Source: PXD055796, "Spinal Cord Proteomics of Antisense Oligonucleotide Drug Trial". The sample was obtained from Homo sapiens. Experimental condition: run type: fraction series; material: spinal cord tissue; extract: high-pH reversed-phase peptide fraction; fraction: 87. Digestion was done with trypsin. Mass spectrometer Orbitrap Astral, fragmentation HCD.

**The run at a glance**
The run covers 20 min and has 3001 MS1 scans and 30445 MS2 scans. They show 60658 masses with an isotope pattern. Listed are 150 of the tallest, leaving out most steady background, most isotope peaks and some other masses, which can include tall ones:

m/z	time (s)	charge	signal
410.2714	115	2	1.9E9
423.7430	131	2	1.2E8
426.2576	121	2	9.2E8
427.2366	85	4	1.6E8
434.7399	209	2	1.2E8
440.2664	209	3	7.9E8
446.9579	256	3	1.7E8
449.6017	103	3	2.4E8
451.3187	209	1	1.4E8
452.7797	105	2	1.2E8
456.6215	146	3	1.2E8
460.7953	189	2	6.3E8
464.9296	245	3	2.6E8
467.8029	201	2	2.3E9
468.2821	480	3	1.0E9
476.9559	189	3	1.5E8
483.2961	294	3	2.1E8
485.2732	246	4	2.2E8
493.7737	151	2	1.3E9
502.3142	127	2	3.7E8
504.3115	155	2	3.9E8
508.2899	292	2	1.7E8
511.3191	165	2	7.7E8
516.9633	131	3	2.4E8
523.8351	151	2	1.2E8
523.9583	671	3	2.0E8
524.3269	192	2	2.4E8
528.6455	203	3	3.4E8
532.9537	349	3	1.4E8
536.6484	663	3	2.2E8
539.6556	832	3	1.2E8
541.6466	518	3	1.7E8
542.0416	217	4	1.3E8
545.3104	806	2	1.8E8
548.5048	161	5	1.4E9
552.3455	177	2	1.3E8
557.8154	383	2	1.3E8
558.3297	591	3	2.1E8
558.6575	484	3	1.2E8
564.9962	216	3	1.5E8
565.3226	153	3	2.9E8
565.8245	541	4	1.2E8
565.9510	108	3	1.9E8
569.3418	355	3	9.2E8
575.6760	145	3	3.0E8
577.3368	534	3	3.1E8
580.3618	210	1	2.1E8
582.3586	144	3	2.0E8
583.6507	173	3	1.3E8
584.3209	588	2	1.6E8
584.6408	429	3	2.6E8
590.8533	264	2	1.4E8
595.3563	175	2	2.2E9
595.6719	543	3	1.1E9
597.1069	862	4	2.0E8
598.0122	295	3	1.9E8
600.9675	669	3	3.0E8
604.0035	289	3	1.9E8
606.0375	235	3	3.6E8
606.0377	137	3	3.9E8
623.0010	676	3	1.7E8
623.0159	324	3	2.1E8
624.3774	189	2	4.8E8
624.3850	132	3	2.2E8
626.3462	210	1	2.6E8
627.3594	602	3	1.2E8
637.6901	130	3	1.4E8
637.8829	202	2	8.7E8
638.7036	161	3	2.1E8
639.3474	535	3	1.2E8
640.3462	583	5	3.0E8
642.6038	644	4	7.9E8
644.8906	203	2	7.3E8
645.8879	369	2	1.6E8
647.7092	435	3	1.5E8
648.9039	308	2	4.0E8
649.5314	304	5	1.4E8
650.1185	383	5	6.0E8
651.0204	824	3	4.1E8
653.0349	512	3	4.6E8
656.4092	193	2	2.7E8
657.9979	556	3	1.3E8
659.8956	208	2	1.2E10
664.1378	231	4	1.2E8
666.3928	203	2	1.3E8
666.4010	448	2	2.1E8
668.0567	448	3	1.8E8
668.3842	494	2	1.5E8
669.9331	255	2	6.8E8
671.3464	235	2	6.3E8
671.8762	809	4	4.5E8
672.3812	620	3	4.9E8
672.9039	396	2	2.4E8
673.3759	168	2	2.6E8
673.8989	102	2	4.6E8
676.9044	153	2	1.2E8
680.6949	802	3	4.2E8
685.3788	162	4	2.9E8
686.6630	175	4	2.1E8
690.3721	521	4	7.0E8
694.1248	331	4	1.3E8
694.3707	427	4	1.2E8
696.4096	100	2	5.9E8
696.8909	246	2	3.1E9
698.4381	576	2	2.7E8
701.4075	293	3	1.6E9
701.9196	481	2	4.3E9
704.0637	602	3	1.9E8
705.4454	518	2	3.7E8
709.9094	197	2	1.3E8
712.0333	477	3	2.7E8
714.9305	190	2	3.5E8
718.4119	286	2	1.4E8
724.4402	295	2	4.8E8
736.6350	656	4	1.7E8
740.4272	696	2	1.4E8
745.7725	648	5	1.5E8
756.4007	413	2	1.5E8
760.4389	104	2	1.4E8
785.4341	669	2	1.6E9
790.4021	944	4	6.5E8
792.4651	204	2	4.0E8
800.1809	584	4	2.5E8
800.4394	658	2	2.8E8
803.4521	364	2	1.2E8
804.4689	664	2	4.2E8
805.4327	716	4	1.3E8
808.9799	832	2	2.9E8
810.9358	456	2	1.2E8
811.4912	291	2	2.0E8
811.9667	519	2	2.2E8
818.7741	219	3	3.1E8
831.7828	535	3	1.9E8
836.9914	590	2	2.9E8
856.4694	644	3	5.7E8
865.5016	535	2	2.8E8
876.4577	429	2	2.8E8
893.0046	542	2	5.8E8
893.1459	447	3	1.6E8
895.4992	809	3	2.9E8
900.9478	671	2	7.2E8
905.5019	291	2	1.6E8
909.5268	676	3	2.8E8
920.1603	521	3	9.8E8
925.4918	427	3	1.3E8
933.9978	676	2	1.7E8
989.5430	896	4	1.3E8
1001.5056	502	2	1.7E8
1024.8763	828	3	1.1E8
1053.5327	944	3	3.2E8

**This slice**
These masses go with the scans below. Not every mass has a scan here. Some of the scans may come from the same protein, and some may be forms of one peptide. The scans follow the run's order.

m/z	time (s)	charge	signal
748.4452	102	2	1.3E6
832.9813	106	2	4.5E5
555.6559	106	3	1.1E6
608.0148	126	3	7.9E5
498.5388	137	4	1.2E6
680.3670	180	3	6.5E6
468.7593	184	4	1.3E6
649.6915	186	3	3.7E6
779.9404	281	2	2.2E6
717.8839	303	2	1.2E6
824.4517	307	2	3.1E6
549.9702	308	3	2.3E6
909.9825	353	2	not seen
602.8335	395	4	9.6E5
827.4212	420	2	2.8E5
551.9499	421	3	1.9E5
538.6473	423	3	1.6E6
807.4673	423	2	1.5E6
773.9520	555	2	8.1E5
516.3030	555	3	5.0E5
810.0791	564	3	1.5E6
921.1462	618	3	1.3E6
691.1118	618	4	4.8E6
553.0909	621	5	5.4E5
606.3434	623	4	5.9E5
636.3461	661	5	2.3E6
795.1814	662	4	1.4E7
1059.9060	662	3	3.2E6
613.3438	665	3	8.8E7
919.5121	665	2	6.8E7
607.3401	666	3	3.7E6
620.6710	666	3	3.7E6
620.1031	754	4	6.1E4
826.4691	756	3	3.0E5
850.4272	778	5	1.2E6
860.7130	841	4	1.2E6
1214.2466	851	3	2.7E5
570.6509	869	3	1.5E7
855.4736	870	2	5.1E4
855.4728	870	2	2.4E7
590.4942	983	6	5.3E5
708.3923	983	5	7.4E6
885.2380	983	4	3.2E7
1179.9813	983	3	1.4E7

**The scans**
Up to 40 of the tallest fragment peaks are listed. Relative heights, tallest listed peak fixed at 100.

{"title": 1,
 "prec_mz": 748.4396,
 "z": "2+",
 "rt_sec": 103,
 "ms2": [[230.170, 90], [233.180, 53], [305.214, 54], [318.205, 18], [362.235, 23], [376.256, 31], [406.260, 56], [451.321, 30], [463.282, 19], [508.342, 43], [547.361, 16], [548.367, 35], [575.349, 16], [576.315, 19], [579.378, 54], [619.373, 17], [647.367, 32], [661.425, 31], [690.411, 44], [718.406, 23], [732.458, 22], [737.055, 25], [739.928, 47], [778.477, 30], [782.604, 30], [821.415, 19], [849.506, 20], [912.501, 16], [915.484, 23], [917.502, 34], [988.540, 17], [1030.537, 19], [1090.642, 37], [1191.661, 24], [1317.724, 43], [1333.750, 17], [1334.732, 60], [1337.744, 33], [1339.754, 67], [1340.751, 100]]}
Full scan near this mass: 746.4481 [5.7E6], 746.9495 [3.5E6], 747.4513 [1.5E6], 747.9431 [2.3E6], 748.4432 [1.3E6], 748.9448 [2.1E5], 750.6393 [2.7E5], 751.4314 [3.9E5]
Identified fragments:
451.321,y1 +K[TMTpro]
508.342,y2 +G
579.378,y3 +A
778.477,y5 +AQ
849.506,y6 +A
406.260,b1 +[TMTpro]-T
463.282,b2 +G
647.367,b4 +PS
718.406,b5 +A
917.502,b7 +AQ
988.540,b8 +A
690.411,y4-NH3
619.373,a4
739.928,prec-NH3++
305.214,whole tag
Top hit: [TMTpro]-TGPSAAQAGK[TMTpro] [firm]

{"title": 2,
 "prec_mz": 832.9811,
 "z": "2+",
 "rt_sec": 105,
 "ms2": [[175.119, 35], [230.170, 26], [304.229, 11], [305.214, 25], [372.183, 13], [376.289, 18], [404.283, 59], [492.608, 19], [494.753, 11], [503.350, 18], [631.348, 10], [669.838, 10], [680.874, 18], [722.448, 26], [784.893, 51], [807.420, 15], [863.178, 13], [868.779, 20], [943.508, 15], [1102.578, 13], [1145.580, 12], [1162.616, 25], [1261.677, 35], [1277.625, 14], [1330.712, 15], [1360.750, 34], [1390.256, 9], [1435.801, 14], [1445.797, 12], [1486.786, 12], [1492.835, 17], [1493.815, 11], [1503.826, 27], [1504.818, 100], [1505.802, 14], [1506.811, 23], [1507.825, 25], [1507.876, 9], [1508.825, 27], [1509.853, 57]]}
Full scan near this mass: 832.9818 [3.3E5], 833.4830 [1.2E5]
Identified fragments:
175.119,y1 +R
722.448,y3 +K[TMTpro]D
1162.616,y7
1261.677,y8 +V
631.348,y8++
404.283,b1 +[TMTpro]-V
503.350,b2 +V
943.508,b6
1145.580,y7-NH3
376.289,a1
305.214,whole tag
Top hit: [TMTpro]-VVPNNDK[TMTpro]DR [good]

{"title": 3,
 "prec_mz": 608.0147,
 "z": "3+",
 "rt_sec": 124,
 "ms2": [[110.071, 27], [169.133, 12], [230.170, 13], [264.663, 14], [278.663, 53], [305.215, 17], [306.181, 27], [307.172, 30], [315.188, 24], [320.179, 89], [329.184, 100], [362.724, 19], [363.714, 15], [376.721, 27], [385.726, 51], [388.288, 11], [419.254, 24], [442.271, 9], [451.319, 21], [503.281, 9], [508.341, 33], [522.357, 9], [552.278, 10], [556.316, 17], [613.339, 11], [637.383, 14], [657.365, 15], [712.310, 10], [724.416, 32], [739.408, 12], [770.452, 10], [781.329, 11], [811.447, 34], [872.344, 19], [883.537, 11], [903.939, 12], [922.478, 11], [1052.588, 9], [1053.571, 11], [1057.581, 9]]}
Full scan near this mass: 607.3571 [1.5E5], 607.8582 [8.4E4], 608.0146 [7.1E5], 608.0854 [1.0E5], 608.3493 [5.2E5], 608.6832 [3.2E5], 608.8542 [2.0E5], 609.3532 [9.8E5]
Identified fragments:
451.319,y1 +K[TMTpro]
508.341,y2 +G
637.383,y3 +E
724.416,y4 +S
811.447,y5 +S
1052.588,y7 +LQ
419.254,b1 +[TMTpro]-N
556.316,b2 +H
278.663,b2++
657.365,b3 +T
329.184,b3++
770.452,b4 +L
385.726,b4++
883.537,b5 +L
442.271,b5++
922.478,y6-NH3
320.179,b3-H2O++
376.721,b4-H2O++
110.071,imm. H
305.215,whole tag
Top hit: [TMTpro]-NHTLLQSSEGK[TMTpro] [firm]

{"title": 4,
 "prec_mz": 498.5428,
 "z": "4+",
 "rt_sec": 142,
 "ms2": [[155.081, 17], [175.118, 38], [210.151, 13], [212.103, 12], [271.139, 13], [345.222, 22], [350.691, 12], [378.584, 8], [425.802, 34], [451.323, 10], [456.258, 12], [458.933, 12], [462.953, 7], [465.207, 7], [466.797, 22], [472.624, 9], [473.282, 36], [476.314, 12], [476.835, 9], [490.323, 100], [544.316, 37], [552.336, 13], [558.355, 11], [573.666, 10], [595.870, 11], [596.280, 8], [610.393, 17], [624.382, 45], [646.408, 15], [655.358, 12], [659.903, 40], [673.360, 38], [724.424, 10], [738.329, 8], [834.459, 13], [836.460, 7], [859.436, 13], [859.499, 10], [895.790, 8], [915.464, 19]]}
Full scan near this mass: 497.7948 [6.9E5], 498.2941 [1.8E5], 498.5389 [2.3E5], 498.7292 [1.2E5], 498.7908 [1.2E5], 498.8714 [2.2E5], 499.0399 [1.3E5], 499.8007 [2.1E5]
Identified fragments:
175.118,y1 +R
345.222,y3 +AV
473.282,y4 +Q
544.316,y5 +A
673.360,y6 +E
915.464,y10
425.802,b2++ +[TMTpro]-K[TMTpro]L
490.323,b3++ +E
595.870,b6++ +PGG
624.382,b7++ +G
659.903,b8++ +A
724.424,b9++ +E
456.258,y4-NH3
655.358,y6-H2O
558.355,b5-H2O++
155.081,int(PG)
212.103,int(PGG)
271.139,int(AQA)
Top hit: [TMTpro]-K[TMTpro]LEPGGGAEAQAVR [firm]

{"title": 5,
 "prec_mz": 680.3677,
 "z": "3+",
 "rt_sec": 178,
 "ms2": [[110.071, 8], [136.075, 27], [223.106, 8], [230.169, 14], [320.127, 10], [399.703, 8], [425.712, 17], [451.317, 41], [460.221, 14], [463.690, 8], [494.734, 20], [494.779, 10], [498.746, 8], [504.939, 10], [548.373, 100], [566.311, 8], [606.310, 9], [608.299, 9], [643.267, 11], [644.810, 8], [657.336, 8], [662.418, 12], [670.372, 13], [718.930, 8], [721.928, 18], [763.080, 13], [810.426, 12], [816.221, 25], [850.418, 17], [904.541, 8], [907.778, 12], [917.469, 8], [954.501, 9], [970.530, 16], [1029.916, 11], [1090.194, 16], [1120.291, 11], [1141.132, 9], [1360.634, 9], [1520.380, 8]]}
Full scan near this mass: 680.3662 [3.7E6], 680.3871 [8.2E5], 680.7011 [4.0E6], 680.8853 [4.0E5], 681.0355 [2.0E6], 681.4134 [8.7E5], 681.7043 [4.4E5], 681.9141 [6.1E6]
Identified fragments:
451.317,y1 +K[TMTpro]
548.373,y2 +P
566.311,b3 +[TMTpro]-SSS
810.426,b5 +SR[Deamidated]
850.418,b6-NH3
425.712,b6-NH3++
1360.634,b11-H2O
136.075,imm. Y
Top hit: [TMTpro]-SSSSR[Deamidated]GSSYSSIPK[TMTpro] [speculative]

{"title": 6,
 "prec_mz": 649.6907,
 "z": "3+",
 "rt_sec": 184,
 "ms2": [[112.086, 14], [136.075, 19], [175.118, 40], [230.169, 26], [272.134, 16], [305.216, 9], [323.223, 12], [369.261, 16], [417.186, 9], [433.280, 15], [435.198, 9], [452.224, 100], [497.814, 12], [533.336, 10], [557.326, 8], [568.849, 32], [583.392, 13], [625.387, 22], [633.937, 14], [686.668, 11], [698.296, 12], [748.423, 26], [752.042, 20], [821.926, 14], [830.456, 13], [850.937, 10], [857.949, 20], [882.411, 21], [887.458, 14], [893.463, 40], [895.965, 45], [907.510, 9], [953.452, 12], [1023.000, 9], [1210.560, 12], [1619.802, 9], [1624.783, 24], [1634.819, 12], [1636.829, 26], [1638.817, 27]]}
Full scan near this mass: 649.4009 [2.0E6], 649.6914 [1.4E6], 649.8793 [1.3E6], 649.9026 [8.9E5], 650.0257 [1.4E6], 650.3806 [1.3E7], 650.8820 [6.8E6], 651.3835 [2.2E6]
Identified fragments:
175.118,y1 +R
452.224,y3 +YN
698.296,y5 +MD
882.411,y7 +AI
953.452,y8 +A
1210.560,y10 +QE
369.261,b1++ +[TMTpro]-K[TMTpro]
497.814,b3++ +QE
533.336,b4++ +A
568.849,b5++ +A
625.387,b6++ +I
748.423,b8++ +MD
272.134,y2-NH3
435.198,y3-NH3
112.086,imm. R-NH3
136.075,imm. Y
305.216,whole tag
Top hit: [TMTpro]-K[TMTpro]QEAAIMDYNR [firm]

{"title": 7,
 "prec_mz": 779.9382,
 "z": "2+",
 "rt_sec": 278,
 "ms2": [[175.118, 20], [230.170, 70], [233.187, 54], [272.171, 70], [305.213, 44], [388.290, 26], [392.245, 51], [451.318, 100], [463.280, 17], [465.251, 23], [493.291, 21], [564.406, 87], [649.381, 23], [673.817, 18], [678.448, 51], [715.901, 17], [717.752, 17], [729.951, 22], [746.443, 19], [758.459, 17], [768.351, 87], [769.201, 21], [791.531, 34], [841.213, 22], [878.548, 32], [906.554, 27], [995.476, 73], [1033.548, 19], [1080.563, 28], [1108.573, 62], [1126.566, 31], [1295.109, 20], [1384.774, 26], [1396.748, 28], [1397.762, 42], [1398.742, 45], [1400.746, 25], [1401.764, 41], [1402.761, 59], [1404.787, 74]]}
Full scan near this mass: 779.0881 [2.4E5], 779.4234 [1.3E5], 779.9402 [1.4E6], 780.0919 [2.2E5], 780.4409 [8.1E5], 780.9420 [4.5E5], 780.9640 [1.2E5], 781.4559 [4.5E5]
Identified fragments:
451.318,y1 +K[TMTpro]
564.406,y2 +L
678.448,y3 +N
791.531,y4 +L
906.554,y5 +D
392.245,b1 +[TMTpro]-S
493.291,b2 +T
768.351,b4 +C[Carbamidomethyl]D
995.476,b6 +LN
1108.573,b7 +L
1080.563,a7
305.213,whole tag
Top hit: [TMTpro]-STC[Carbamidomethyl]DLNLK[TMTpro] [firm]

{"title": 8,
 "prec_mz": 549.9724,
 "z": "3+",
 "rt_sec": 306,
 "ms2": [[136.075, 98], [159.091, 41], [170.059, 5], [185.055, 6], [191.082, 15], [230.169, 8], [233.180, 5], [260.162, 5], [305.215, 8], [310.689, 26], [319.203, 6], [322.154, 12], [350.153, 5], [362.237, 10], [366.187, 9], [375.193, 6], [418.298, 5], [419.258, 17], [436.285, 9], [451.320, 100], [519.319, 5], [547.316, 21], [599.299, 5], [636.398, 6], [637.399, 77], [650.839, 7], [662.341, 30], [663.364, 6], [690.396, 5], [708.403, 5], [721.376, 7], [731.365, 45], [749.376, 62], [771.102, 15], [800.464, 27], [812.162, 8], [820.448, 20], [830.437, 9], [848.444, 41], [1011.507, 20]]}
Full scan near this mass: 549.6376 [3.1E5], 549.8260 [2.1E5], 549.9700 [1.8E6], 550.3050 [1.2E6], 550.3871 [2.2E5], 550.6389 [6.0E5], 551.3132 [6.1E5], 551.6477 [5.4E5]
Identified fragments:
451.320,y1 +K[TMTpro]
637.399,y2 +W
319.203,y2++
800.464,y3 +Y
362.237,b1 +[TMTpro]-G
419.258,b2 +G
547.316,b3 +Q
662.341,b4 +D
749.376,b5 +S
848.444,b6 +V
1011.507,b7 +Y
310.689,y2-NH3++
731.365,b5-H2O
830.437,b6-H2O
519.319,a3
721.376,a5
820.448,a6
136.075,imm. Y
159.091,imm. W
305.215,whole tag
Top hit: [TMTpro]-GGQDSVYWK[TMTpro] [firm]

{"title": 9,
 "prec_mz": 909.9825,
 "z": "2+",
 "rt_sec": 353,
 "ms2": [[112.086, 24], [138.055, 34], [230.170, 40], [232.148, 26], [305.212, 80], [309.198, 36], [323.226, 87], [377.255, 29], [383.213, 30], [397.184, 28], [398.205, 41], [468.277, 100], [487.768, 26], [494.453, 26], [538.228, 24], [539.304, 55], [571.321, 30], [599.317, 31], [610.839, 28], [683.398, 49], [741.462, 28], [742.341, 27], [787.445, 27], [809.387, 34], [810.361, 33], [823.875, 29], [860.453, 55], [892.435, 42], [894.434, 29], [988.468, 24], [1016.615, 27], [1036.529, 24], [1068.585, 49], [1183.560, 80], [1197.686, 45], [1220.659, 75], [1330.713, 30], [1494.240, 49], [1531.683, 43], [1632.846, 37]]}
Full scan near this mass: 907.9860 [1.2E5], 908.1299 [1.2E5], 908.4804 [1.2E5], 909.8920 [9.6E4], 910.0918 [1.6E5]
Identified fragments: no assignments
Top hit: no confident match

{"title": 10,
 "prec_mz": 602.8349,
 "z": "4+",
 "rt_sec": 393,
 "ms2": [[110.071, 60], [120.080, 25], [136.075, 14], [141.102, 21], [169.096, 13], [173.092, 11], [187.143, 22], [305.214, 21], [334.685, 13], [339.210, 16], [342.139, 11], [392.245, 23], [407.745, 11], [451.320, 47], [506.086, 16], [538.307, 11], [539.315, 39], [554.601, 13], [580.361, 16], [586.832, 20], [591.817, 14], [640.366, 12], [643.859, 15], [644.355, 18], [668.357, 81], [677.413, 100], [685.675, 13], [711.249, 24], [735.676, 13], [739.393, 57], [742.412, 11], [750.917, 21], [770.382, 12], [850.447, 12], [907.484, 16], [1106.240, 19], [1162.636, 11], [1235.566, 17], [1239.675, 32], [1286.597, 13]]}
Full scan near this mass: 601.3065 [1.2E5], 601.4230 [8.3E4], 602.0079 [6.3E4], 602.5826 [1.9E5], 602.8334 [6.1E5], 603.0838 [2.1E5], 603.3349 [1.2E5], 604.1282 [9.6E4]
Identified fragments:
451.320,y1 +K[TMTpro]
580.361,y2 +E
677.413,y3 +P
339.210,y3++
407.745,y4++ +H
586.832,y8++
643.859,y9++ +N
750.917,y11++ +TI
392.245,b1 +[TMTpro]-S
539.315,b2 +F
668.357,b3 +E
739.393,b4 +A
907.484,b6 +PA
742.412,y11-NH3++
640.366,a3
141.102,int(AP-CO)
169.096,int(AP)
173.092,int(AT)
110.071,imm. H
120.080,imm. F
305.214,whole tag
644.355,y9++ iso1
Top hit: [TMTpro]-SFEAPATINSASLHPEK[TMTpro] isolated at M+1 [firm]

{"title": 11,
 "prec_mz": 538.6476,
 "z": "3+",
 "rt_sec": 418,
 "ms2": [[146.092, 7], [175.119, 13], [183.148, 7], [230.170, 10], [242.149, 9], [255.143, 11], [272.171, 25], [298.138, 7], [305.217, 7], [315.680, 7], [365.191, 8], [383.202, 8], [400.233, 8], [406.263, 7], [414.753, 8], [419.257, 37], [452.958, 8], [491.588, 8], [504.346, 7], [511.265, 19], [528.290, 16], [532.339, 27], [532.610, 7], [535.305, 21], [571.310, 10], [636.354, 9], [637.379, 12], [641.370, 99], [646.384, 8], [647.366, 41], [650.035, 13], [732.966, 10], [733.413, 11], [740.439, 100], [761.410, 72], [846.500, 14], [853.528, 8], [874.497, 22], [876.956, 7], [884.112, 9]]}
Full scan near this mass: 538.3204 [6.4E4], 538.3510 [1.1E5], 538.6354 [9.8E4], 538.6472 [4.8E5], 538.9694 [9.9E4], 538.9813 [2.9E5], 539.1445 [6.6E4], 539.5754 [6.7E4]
Identified fragments:
175.119,y1 +R
272.171,y2 +P
400.233,y3 +Q
528.290,y4 +Q
641.370,y5 +L
740.439,y6 +V
853.528,y7 +I
419.257,b1 +[TMTpro]-N
532.339,b2 +L
647.366,b3 +D
761.410,b4 +N
874.497,b5 +I
255.143,y2-NH3
383.202,y3-NH3
511.265,y4-NH3
504.346,a2
733.413,a4
846.500,a5
242.149,int(LQ)
305.217,whole tag
Top hit: [TMTpro]-NLDNIVLQQPR [firm]

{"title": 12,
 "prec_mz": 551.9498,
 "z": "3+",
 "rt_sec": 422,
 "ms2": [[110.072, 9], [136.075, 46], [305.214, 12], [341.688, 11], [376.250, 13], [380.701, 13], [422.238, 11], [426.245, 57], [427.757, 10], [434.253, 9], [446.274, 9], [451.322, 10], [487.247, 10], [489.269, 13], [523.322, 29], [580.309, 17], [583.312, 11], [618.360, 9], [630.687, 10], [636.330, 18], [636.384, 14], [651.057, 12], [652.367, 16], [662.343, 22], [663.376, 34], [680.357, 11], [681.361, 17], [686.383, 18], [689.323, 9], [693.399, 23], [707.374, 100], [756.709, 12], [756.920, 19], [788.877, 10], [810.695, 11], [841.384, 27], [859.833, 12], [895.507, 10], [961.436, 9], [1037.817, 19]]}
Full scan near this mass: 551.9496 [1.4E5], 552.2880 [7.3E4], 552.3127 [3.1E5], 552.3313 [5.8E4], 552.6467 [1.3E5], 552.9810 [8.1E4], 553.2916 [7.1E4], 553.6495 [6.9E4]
Identified fragments:
426.245,y4
636.384,y6 +PL
693.399,y7 +G
376.250,b1 +[TMTpro]-A
523.322,b2 +F
686.383,b3 +Y
961.436,b5 +C[Carbamidomethyl]D
136.075,imm. Y
305.214,whole tag
Top hit: [TMTpro]-AFYC[Carbamidomethyl]DGPLPGPR [firm]

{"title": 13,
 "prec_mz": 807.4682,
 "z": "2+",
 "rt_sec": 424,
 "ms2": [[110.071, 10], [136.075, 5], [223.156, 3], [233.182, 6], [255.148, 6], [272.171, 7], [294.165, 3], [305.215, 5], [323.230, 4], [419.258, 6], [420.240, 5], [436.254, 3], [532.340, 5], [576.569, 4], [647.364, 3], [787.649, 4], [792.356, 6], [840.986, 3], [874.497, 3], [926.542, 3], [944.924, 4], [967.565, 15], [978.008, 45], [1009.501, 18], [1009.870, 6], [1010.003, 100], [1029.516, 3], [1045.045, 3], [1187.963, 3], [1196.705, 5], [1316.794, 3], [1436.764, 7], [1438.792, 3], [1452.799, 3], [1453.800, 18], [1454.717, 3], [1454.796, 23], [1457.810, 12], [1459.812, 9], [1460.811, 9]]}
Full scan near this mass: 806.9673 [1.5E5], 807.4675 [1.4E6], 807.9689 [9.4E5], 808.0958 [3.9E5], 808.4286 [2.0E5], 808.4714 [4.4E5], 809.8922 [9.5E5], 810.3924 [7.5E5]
Same neutral mass as scan 11, in a different charge state and at about the same time. Recurring here: that scan's b1, b2, b3, b5 and y2.
Identified fragments:
272.171,y2 +PR
967.565,y8
419.258,b1 +[TMTpro]-N
532.340,b2 +L
647.364,b3 +D
874.497,b5 +NI
255.148,y2-NH3
1196.705,b8-H2O
305.215,whole tag
Top hit: [TMTpro]-NLDNIVLQQPR [good]

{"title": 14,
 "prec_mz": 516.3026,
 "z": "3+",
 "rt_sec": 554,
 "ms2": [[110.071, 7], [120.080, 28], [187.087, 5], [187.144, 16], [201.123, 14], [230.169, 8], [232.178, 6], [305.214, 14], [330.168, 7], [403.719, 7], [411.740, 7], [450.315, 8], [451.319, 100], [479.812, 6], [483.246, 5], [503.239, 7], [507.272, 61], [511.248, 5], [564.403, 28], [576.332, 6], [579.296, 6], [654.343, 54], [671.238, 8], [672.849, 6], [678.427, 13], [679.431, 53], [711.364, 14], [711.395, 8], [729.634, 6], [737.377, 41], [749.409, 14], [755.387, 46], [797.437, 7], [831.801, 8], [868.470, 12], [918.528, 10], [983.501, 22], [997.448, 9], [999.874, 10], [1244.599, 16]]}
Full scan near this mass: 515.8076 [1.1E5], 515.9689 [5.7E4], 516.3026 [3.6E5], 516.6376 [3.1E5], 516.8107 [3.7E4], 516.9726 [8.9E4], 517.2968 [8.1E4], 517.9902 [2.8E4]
Identified fragments:
451.319,y1 +K[TMTpro]
564.403,y2 +L
679.431,y3 +D
507.272,b2 +[TMTpro]-SD
654.343,b3 +F
755.387,b4 +T
868.470,b5 +I
983.501,b6 +D
737.377,b4-H2O
330.168,int(TID)
120.080,imm. F
305.214,whole tag
Top hit: [TMTpro]-SDFTIDLK[TMTpro] [firm]

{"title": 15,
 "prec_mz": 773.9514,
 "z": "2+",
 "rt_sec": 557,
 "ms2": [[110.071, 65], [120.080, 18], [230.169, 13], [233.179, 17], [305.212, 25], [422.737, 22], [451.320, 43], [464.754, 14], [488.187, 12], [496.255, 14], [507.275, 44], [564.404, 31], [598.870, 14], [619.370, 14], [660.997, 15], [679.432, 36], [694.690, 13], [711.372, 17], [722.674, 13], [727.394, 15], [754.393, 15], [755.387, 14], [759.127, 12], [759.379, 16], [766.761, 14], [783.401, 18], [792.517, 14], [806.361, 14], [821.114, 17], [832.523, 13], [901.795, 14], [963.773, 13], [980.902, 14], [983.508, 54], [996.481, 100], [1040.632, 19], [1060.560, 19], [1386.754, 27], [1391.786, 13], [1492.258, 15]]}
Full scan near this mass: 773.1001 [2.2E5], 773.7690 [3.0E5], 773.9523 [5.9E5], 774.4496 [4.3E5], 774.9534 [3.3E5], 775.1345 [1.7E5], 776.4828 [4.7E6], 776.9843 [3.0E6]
Same neutral mass as scan 14, at another charge and at about the same time. Shared peaks include that scan's b2, b4, b6, y1, y2 and y3.
Identified fragments:
451.320,y1 +K[TMTpro]
564.404,y2 +L
679.432,y3 +D
792.517,y4 +I
1040.632,y6 +FT
507.275,b2 +[TMTpro]-SD
755.387,b4 +FT
983.508,b6 +ID
727.394,a4
120.080,imm. F
305.212,whole tag
Top hit: [TMTpro]-SDFTIDLK[TMTpro] [firm]

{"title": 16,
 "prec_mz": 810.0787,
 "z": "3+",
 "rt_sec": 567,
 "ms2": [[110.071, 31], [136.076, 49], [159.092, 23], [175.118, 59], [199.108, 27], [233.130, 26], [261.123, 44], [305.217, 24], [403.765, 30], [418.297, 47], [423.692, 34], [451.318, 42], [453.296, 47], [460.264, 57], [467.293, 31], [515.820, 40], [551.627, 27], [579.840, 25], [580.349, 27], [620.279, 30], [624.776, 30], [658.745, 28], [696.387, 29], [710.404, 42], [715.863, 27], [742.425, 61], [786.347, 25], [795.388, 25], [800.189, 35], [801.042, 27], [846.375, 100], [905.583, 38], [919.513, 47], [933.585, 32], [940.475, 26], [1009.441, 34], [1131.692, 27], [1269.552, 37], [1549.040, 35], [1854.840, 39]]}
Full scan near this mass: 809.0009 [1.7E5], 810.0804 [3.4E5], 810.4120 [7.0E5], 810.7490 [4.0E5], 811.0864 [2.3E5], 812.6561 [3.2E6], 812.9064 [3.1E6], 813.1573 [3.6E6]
Identified fragments:
175.118,y1 +R
620.279,y5
846.375,y7 +PE
423.692,y7++
1009.441,y8 +Y
1269.552,y10 +PY
1854.840,y15
933.585,b5
467.293,b5++
515.820,b6++ +P
580.349,b7++ +E
710.404,b9++ +PY
136.076,imm. Y
159.092,imm. W
305.217,whole tag
Top hit: [TMTpro]-RLPYVPEPYYPESGWDR [firm]

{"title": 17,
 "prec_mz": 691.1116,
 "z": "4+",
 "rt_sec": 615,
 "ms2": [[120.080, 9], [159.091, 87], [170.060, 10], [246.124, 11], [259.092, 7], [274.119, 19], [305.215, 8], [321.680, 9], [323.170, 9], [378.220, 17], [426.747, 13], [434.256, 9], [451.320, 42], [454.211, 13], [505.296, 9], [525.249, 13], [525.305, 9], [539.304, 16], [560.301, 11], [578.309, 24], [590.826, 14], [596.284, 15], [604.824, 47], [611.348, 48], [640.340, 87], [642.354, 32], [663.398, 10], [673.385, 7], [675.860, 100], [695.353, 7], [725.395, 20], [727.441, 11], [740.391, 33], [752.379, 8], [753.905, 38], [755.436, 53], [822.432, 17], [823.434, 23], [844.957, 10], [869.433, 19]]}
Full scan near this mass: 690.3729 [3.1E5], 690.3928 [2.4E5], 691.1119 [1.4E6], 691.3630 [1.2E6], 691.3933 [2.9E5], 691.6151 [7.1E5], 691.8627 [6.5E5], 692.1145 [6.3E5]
Identified fragments:
451.320,y1 +K[TMTpro]
611.348,y2 +C[Carbamidomethyl]
740.391,y3 +E
869.433,y4 +E
434.256,b1 +[TMTpro]-E
505.296,b2 +A
642.354,b3 +H
321.680,b3++
755.436,b4 +L
378.220,b4++
426.747,b5++ +P
539.304,b8++ +PGA
604.824,b9++ +M
640.340,b10++ +A
675.860,b11++ +A
725.395,b12++ +V
753.905,b13++ +G
844.957,b15-H2O++
727.441,a4
246.124,int(SW-CO)
259.092,int(EE)
274.119,int(SW)
323.170,int(PPGA)
454.211,int(PPGAM)
525.249,int(PPGAMA)
159.091,imm. W
305.215,whole tag
Top hit: [TMTpro]-EAHLPPGAMAAVGLSWEEC[Carbamidomethyl]K[TMTpro] [firm]

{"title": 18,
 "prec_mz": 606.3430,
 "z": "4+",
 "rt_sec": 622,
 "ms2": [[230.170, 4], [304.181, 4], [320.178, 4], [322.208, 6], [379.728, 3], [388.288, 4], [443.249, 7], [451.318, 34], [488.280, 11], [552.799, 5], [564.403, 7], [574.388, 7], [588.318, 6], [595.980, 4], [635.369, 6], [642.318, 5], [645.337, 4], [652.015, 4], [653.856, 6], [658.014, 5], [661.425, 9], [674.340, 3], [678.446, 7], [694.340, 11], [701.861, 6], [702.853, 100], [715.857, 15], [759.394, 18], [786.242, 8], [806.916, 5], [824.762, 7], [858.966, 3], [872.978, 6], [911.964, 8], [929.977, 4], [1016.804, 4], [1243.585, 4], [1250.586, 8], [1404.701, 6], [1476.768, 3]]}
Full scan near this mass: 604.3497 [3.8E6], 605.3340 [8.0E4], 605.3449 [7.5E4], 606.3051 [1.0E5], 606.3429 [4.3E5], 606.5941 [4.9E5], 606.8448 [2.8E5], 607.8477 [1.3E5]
Identified fragments:
451.318,y1 +K[TMTpro]
564.403,y2 +L
678.446,y3 +N
488.280,b6++
552.799,b7++ +E
588.318,b8++ +A
645.337,b9++ +N
1404.701,b10 +D
702.853,b10++
759.394,b11++ +I
929.977,b14++ +LNN
661.425,y3-NH3
694.340,b10-NH3++
Top hit: [TMTpro]-GRDTLQEANDILNNLK[TMTpro] [firm]

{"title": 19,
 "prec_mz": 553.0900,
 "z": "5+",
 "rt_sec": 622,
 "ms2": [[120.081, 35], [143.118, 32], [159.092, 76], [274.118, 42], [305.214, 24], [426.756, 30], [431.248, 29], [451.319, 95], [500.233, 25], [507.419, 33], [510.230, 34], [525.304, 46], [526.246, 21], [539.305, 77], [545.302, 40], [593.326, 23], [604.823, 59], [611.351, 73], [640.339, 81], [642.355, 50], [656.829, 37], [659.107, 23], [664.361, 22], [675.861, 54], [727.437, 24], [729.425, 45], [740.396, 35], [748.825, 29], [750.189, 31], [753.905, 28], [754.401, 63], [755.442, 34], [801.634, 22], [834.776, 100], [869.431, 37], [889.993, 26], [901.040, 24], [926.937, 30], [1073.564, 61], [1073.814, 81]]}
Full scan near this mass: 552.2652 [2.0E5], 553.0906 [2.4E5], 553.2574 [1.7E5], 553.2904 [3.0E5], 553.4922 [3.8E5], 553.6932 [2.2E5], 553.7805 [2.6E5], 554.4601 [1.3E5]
The same neutral mass as scan 17, at another charge and at about the same time. Recurring here: that scan's b9++, b10++, b11++, b13++, y1, y2, y3 and y4.
Identified fragments:
451.319,y1 +K[TMTpro]
611.351,y2 +C[Carbamidomethyl]
740.396,y3 +E
869.431,y4 +E
656.829,y8++
642.355,b3 +[TMTpro]-EAH
755.442,b4 +L
539.305,b8++
604.823,b9++ +M
640.339,b10++ +A
675.861,b11++ +A
753.905,b13++ +VG
727.437,a4
274.118,int(SW)
159.092,imm. W
305.214,whole tag
Top hit: [TMTpro]-EAHLPPGAMAAVGLSWEEC[Carbamidomethyl]K[TMTpro] [firm]

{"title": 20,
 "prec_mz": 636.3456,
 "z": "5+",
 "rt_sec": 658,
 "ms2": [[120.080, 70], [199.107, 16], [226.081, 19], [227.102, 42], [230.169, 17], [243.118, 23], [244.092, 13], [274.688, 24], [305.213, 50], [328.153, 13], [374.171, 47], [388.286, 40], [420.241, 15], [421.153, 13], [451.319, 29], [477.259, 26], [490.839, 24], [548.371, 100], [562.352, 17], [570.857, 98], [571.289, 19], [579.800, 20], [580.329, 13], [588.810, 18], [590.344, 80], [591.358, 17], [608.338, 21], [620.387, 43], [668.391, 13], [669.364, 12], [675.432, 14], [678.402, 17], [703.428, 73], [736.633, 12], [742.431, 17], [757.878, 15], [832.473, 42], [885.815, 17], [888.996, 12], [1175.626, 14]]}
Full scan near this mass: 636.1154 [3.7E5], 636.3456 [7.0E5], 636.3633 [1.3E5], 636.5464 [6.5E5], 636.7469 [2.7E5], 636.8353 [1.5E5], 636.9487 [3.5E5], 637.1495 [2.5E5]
Identified fragments:
451.319,y1 +K[TMTpro]
548.371,y2 +P
274.688,y2++
490.839,y3++ +K[TMTpro]
570.857,y4++ +C[Carbamidomethyl]
620.387,y5++ +V
888.996,y9++
420.241,b1 +[TMTpro]-D
477.259,b2 +G
590.344,b3 +L
703.428,b4 +L
832.473,b5 +E
1175.626,b8 +NQT
562.352,a3
675.432,a4
199.107,int(TP)
226.081,int(EN-H2O)
227.102,int(PE)
244.092,int(EN)
374.171,int(PEF)
120.080,imm. F
305.213,whole tag
Top hit: [TMTpro]-DGLLENQTPEFFQDVC[Carbamidomethyl]K[TMTpro]PK[TMTpro] [firm]

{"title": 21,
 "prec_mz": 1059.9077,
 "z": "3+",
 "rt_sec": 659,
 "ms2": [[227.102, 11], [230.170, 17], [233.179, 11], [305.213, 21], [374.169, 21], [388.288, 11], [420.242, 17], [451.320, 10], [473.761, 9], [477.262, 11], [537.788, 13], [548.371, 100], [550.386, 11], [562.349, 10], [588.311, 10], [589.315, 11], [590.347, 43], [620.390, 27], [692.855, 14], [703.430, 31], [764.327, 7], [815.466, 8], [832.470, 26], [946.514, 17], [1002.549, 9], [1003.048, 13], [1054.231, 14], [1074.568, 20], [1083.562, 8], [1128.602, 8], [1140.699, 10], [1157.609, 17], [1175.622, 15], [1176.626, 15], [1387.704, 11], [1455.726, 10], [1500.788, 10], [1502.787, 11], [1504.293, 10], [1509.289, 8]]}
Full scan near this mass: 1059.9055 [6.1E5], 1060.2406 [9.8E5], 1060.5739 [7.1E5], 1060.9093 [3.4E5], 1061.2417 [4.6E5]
Same neutral mass as scan 20, in a different charge state and at about the same time. The peaks in common include that scan's b2, b3, b4, b5, b8, y1, y2 and y5++.
Identified fragments:
451.320,y1 +K[TMTpro]
548.371,y2 +P
1140.699,y4 +C[Carbamidomethyl]K[TMTpro]
620.390,y5++ +V
815.466,y8++ +FQD
420.242,b1 +[TMTpro]-D
477.262,b2 +G
590.347,b3 +L
703.430,b4 +L
832.470,b5 +E
946.514,b6 +N
1074.568,b7 +Q
1175.622,b8 +T
1157.609,b8-H2O
562.349,a3
1054.231,prec-NH3+++
227.102,int(PE)
374.169,int(PEF)
764.327,int(PEFFQD)
305.213,whole tag
1176.626,b8 iso1
Top hit: [TMTpro]-DGLLENQTPEFFQDVC[Carbamidomethyl]K[TMTpro]PK[TMTpro] [firm]

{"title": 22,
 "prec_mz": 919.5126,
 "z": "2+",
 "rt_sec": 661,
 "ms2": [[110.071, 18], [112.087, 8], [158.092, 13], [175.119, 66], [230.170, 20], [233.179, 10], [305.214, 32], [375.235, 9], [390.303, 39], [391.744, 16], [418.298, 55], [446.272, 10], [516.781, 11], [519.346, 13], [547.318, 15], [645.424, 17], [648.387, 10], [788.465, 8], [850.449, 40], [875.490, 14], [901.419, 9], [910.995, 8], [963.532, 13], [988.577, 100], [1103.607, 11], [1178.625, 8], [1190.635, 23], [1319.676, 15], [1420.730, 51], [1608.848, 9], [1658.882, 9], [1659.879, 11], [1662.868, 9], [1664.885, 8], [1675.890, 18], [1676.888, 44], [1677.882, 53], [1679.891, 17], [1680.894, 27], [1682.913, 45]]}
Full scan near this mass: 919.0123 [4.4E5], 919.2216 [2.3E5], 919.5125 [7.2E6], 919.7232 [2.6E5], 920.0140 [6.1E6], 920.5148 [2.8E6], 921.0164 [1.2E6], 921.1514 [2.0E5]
Identified fragments:
175.119,y1 +R
375.235,y3 +SI
446.272,y4 +A
547.318,y5 +T
788.465,y7 +QL
875.490,y8 +S
988.577,y9 +L
1103.607,y10 +D
1190.635,y11 +S
1319.676,y12 +E
1420.730,y13 +T
418.298,b1 +[TMTpro]-I
519.346,b2 +T
648.387,b3 +E
850.449,b5 +SD
963.532,b6 +L
1178.625,b8 +SQ
158.092,y1-NH3
390.303,a1
910.995,prec-NH3++
112.087,imm. R-NH3
305.214,whole tag
Top hit: [TMTpro]-ITESDLSQLTASIR [firm]

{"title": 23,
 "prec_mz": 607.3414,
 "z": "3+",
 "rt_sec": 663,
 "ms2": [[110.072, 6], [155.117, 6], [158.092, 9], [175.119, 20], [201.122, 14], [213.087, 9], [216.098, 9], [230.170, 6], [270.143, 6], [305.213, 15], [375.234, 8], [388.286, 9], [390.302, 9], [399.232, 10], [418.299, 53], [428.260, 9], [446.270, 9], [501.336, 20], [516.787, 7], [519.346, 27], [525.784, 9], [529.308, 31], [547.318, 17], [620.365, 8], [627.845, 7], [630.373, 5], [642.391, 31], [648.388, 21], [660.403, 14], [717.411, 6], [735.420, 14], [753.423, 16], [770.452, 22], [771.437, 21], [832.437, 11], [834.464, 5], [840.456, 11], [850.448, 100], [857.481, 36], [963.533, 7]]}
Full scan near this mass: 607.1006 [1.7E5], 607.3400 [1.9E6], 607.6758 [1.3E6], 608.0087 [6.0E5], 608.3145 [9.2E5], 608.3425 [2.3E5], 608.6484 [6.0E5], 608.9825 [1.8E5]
Compared with scan 22, the neutral mass is about 18.01 Da lighter. Recurring here: scan 22's b1, b2, b3, b5, b6, y1, y3 and y4. Moved by the same mass: that scan's y5 to 529.308, y7 to 770.452, y8 to 857.481.
Identified fragments:
175.119,y1 +R
375.234,y3 +SI
446.270,y4 +A
529.308,y5 +T[Dehydrated]
642.391,y6 +L
770.452,y7 +Q
857.481,y8 +S
418.299,b1 +[TMTpro]-I
519.346,b2 +T
648.388,b3 +E
735.420,b4 +S
850.448,b5 +D
963.533,b6 +L
158.092,y1-NH3
428.260,y4-H2O
753.423,y7-NH3
840.456,y8-NH3
501.336,b2-H2O
630.373,b3-H2O
717.411,b4-H2O
832.437,b5-H2O
390.302,a1
201.122,int(LS)
216.098,int(SQ)
305.213,whole tag
Top hit: [TMTpro]-ITESDLSQLT[Dehydrated]ASIR [fair]; or [TMTpro]-ITESDLS[Dehydrated]QLTASIR [speculative]
Localization is not certain.

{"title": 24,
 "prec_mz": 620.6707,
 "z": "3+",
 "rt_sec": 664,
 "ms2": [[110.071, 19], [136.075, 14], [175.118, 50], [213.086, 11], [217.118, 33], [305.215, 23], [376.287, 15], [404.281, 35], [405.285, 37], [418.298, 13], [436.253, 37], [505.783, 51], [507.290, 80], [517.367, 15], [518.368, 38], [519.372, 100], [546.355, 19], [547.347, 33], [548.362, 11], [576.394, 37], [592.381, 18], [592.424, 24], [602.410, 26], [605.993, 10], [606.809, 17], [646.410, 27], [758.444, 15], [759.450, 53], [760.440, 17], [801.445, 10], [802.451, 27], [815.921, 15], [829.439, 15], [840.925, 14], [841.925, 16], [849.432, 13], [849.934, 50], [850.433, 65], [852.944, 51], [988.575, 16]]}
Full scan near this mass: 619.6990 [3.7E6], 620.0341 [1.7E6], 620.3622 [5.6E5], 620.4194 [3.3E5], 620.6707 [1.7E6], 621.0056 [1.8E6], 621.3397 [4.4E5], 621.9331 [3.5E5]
Identified fragments:
175.118,y1 +R
988.575,y9
606.809,y11++ +SD[Cation:Na]
418.298,b1 +[TMTpro]-I
305.215,whole tag
Top hit: [TMTpro]-ITESDLSQLTASIR with a sodium ion in place of a proton (+21.982 Da); the site is not settled [speculative]

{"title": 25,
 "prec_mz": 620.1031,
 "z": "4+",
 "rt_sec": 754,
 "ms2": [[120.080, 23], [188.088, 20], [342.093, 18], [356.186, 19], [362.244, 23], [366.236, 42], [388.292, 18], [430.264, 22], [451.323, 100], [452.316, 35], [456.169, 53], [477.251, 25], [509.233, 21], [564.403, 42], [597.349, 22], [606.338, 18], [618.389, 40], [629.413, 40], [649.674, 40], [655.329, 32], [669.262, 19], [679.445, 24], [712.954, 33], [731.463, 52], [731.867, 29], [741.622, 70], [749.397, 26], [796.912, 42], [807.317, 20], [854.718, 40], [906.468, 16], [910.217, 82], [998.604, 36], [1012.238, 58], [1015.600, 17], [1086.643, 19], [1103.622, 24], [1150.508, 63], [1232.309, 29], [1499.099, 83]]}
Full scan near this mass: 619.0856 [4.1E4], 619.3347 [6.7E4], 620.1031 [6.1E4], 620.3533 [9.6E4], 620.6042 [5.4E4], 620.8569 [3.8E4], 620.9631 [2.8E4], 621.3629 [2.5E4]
Identified fragments:
451.323,y1 +K[TMTpro]
564.403,y2 +L
618.389,b3 +[TMTpro]-IEA
731.463,b4 +L
1015.600,b7 +QVG
1086.643,b8 +A
Top hit: [TMTpro]-IEALQVGAC[Carbamidomethyl]PDQDVLLK[TMTpro] [good]

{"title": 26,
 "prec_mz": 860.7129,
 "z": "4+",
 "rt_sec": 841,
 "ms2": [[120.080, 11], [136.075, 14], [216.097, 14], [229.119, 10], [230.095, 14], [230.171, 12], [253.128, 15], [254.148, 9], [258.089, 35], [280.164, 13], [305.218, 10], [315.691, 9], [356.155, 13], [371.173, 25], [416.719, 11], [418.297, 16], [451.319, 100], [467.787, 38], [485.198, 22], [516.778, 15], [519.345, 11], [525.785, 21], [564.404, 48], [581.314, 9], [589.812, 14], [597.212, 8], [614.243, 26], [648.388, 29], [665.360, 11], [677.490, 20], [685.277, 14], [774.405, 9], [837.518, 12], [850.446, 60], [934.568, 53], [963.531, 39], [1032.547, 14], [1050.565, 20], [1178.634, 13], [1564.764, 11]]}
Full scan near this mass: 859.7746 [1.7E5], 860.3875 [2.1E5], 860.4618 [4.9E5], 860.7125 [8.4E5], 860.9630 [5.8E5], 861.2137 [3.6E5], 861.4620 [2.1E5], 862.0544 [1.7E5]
Identified fragments:
451.319,y1 +K[TMTpro]
564.404,y2 +L
677.490,y3 +L
837.518,y4 +C[Carbamidomethyl]
934.568,y5 +P
467.787,y5++
418.297,b1 +[TMTpro]-I
519.345,b2 +T
648.388,b3 +E
850.446,b5 +SD
963.531,b6 +L
1050.565,b7 +S
1032.547,b7-H2O
216.097,int(SQ)
229.119,int(DL)
230.095,int(PC[Carbamidomethyl]-CO)
258.089,int(PC[Carbamidomethyl])
371.173,int(PC[Carbamidomethyl]L)
Top hit: [TMTpro]-ITESDLSQLTASIRAPSGN[Deamidated]EEPC[Carbamidomethyl]LLK[TMTpro] isolated at M+1 [fair]; or [TMTpro]-ITESDLSQLTASIRAPSGNEEPC[Carbamidomethyl]LLK[TMTpro] isolated at M+2 [speculative]
The 1 Da shift has two readings: isotope or deamidation.

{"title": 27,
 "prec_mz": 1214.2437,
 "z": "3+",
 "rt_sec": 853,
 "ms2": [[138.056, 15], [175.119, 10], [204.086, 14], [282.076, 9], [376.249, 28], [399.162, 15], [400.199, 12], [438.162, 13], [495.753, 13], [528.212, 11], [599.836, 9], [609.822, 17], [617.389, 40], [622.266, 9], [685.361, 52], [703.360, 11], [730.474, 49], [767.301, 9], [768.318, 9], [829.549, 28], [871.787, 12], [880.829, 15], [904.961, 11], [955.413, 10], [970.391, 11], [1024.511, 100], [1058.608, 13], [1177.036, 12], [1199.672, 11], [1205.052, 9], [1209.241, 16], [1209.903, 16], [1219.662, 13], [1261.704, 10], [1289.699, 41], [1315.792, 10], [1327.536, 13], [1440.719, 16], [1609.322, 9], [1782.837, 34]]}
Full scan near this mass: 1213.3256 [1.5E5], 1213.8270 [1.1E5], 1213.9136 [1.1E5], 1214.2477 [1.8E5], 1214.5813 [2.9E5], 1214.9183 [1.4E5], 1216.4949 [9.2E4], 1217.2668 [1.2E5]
Identified fragments:
175.119,y1 +R
685.361,y6
1024.511,y9 +PNQ
376.249,b1 +[TMTpro]-A
617.389,b4 +LGA
730.474,b5 +L
829.549,b6 +V
1058.608,b8 +DN
1289.699,b10 +C[Carbamidomethyl]A
399.162,int(PDW)
Top hit: [TMTpro]-ALGALVDNC[Carbamidomethyl]APGLC[Carbamidomethyl]PDWEAWDPNQPVENAR isolated at M+1 [good]

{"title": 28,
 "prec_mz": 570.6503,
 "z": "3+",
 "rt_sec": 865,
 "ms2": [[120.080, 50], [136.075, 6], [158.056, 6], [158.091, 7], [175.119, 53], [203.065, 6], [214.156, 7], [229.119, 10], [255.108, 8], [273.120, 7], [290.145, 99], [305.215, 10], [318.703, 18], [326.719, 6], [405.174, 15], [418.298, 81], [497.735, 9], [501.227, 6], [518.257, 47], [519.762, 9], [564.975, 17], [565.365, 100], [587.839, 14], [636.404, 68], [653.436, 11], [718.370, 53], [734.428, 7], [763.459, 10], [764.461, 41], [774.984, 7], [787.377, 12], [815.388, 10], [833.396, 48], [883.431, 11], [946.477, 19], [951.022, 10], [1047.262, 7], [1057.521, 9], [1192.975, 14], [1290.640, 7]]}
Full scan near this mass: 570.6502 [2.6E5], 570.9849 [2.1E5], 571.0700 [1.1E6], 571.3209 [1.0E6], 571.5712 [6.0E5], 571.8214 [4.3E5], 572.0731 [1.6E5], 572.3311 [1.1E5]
Identified fragments:
175.119,y1 +R
290.145,y2 +D
405.174,y3 +D
518.257,y4 +I
718.370,y6 +SI
833.396,y7 +D
946.477,y8 +L
418.298,b1 +[TMTpro]-I
565.365,b2 +F
636.404,b3 +A
764.461,b4 +Q
158.091,y1-NH3
273.120,y2-NH3
501.227,y4-NH3
815.388,y7-H2O
1057.521,y9-NH3
564.975,prec-NH3+++
203.065,int(DS)
229.119,int(LD)
120.080,imm. F
305.215,whole tag
Top hit: [TMTpro]-IFAQLDSIIDDR [firm]

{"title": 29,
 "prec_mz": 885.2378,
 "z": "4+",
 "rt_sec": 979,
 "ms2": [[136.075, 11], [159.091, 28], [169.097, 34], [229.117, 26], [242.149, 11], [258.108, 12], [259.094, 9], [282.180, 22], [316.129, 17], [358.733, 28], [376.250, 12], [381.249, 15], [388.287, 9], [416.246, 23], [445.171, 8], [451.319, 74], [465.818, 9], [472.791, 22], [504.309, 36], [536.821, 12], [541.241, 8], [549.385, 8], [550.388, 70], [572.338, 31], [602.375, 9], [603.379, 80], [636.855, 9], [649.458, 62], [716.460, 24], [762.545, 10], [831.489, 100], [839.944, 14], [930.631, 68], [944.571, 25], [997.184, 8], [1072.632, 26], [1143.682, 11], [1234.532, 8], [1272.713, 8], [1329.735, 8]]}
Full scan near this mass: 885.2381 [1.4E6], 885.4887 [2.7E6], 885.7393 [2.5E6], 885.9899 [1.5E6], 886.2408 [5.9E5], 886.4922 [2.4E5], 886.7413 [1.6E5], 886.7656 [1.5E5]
Identified fragments:
451.319,y1 +K[TMTpro]
550.388,y2 +V
649.458,y3 +V
762.545,y4 +I
930.631,y6 +PA
465.818,y6++
376.250,b1 +[TMTpro]-A
504.309,b2 +Q
603.379,b3 +V
716.460,b4 +I
831.489,b5 +D
944.571,b6 +L
1072.632,b7 +Q
1143.682,b8 +A
1272.713,b9 +E
1329.735,b10 +G
169.097,int(PA)
229.117,int(ID)
242.149,int(LQ)
258.108,int(AEG)
259.094,int(EE)
282.180,int(PAI)
316.129,int(WE)
381.249,int(PAIV)
445.171,int(WEE)
136.075,imm. Y
159.091,imm. W
Top hit: [TMTpro]-AQVIDLQAEGYWEELLDTTQPAIVVK[TMTpro] [firm]

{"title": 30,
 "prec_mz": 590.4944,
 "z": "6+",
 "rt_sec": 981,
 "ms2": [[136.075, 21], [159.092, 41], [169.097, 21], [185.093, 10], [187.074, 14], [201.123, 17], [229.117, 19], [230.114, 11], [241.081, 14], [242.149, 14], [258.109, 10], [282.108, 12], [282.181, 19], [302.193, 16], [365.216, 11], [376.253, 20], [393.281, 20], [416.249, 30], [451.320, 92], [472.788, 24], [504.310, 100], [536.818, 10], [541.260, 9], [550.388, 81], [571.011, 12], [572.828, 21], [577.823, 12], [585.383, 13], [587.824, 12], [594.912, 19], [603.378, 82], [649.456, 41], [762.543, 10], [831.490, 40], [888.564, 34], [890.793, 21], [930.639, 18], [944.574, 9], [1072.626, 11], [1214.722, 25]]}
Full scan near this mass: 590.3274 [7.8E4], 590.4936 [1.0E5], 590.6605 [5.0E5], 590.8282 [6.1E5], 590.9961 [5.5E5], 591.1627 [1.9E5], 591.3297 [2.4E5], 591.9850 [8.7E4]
Same neutral mass as scan 29, at another charge and at about the same time. Recurring here: that scan's b5, b6, b7, y1, y2, y3, y4 and y6.
Identified fragments:
451.320,y1 +K[TMTpro]
550.388,y2 +V
649.456,y3 +V
762.543,y4 +I
930.639,y6 +PA
376.253,b1 +[TMTpro]-A
504.310,b2 +Q
603.378,b3 +V
831.490,b5 +ID
944.574,b6 +L
1072.626,b7 +Q
169.097,int(PA)
201.123,int(ID-CO)
229.117,int(ID)
230.114,int(TQ)
242.149,int(LQ)
258.109,int(AEG)
282.181,int(PAI)
136.075,imm. Y
159.092,imm. W
Top hit: [TMTpro]-AQVIDLQAEGYWEELLDTTQPAIVVK[TMTpro] [good]

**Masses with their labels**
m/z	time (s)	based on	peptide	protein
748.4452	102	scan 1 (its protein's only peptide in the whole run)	[TMTpro]-TGPSAAQAGK[TMTpro]	TCOF1 (rests on one peptide)
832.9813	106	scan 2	[TMTpro]-VVPNNDK[TMTpro]DR	FLNC
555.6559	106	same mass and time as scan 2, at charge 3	[TMTpro]-VVPNNDK[TMTpro]DR	FLNC
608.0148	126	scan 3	[TMTpro]-NHTLLQSSEGK[TMTpro]	SACS
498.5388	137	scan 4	[TMTpro]-K[TMTpro]LEPGGGAEAQAVR	FLNC
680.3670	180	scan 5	[TMTpro]-SSSSR[Deamidated]GSSYSSIPK[TMTpro] (only a guess)	FLNC, if the peptide is right
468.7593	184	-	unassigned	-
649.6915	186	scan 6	[TMTpro]-K[TMTpro]QEAAIMDYNR	LAMC1
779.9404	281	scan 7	[TMTpro]-STC[Carbamidomethyl]DLNLK[TMTpro]	FLNC
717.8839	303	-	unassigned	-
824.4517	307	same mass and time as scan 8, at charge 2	[TMTpro]-GGQDSVYWK[TMTpro]	FBXO2
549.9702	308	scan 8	[TMTpro]-GGQDSVYWK[TMTpro]	FBXO2
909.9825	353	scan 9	unassigned	-
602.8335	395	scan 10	[TMTpro]-SFEAPATINSASLHPEK[TMTpro] isolated at M+1	STRAP
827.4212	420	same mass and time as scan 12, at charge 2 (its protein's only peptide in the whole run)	[TMTpro]-AFYC[Carbamidomethyl]DGPLPGPR	AJM1 (rests on one peptide)
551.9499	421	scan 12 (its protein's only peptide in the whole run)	[TMTpro]-AFYC[Carbamidomethyl]DGPLPGPR	AJM1 (rests on one peptide)
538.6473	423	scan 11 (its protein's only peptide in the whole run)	[TMTpro]-NLDNIVLQQPR	EXOC6B (rests on one peptide)
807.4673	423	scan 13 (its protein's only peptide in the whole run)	[TMTpro]-NLDNIVLQQPR	EXOC6B (rests on one peptide)
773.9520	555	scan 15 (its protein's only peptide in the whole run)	[TMTpro]-SDFTIDLK[TMTpro]	B3GLCT (rests on one peptide)
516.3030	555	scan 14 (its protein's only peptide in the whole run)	[TMTpro]-SDFTIDLK[TMTpro]	B3GLCT (rests on one peptide)
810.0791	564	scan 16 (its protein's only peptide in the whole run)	[TMTpro]-RLPYVPEPYYPESGWDR	TIMMDC1 (rests on one peptide)
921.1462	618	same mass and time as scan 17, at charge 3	[TMTpro]-EAHLPPGAMAAVGLSWEEC[Carbamidomethyl]K[TMTpro]	FASN
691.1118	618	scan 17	[TMTpro]-EAHLPPGAMAAVGLSWEEC[Carbamidomethyl]K[TMTpro]	FASN
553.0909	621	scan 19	[TMTpro]-EAHLPPGAMAAVGLSWEEC[Carbamidomethyl]K[TMTpro]	FASN
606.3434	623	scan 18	[TMTpro]-GRDTLQEANDILNNLK[TMTpro]	LAMC1
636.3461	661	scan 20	[TMTpro]-DGLLENQTPEFFQDVC[Carbamidomethyl]K[TMTpro]PK[TMTpro]	FASN
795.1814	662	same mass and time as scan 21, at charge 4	[TMTpro]-DGLLENQTPEFFQDVC[Carbamidomethyl]K[TMTpro]PK[TMTpro]	FASN
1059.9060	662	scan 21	[TMTpro]-DGLLENQTPEFFQDVC[Carbamidomethyl]K[TMTpro]PK[TMTpro]	FASN
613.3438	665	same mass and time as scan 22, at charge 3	[TMTpro]-ITESDLSQLTASIR	FLNC
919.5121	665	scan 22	[TMTpro]-ITESDLSQLTASIR	FLNC
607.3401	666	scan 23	[TMTpro]-ITESDLSQLT[Dehydrated]ASIR (uncertain)	FLNC, if the peptide is right
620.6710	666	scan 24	[TMTpro]-ITESDLSQLTASIR and a sodium ion in place of a proton (+21.982 Da), position not fixed by the fragments (only a guess)	FLNC, if the peptide is right
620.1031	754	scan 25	[TMTpro]-IEALQVGAC[Carbamidomethyl]PDQDVLLK[TMTpro]	SACS
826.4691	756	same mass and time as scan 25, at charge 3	[TMTpro]-IEALQVGAC[Carbamidomethyl]PDQDVLLK[TMTpro]	SACS
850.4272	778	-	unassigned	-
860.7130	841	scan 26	[TMTpro]-ITESDLSQLTASIRAPSGN[Deamidated]EEPC[Carbamidomethyl]LLK[TMTpro] isolated at M+1 (uncertain)	FLNC
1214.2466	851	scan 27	[TMTpro]-ALGALVDNC[Carbamidomethyl]APGLC[Carbamidomethyl]PDWEAWDPNQPVENAR isolated at M+1	FLNC
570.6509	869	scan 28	[TMTpro]-IFAQLDSIIDDR	CRYL1
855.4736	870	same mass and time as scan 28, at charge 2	[TMTpro]-IFAQLDSIIDDR	CRYL1
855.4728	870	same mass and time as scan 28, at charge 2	[TMTpro]-IFAQLDSIIDDR	CRYL1
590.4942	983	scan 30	[TMTpro]-AQVIDLQAEGYWEELLDTTQPAIVVK[TMTpro]	FBXO2
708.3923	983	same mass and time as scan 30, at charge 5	[TMTpro]-AQVIDLQAEGYWEELLDTTQPAIVVK[TMTpro]	FBXO2
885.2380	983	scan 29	[TMTpro]-AQVIDLQAEGYWEELLDTTQPAIVVK[TMTpro]	FBXO2
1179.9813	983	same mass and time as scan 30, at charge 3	[TMTpro]-AQVIDLQAEGYWEELLDTTQPAIVVK[TMTpro]	FBXO2

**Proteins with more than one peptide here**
- Scans 2, 4, 7, 22, 26 and 27: 6 peptides of Filamin-C (FLNC, Q14315). These scans cover residues 190-219, 326-334, 1014-1027, 1969-1994 and 2152-2159 of its 2725 residues. Scans 5, 23 and 24 may belong here too.
- Scans 3 and 25: 2 peptides of Sacsin (SACS, Q9NZJ4). These scans cover residues 1110-1126 and 1138-1148 of its 4579 residues.
- Scans 6 and 18: 2 peptides of Laminin subunit gamma-1 (LAMC1, P11047). These scans cover residues 1356-1371 and 1567-1577 of its 1609 residues.
- Scans 8, 29 and 30: 2 peptides of F-box only protein 2 (FBXO2, Q9UK22). These scans cover residues 179-204 and 272-280 of its 296 residues.
- Scans 17, 19, 20 and 21: 2 peptides of Fatty acid synthase (FASN, P49327). These scans cover residues 612-631 and 1977-1995 of its 2511 residues.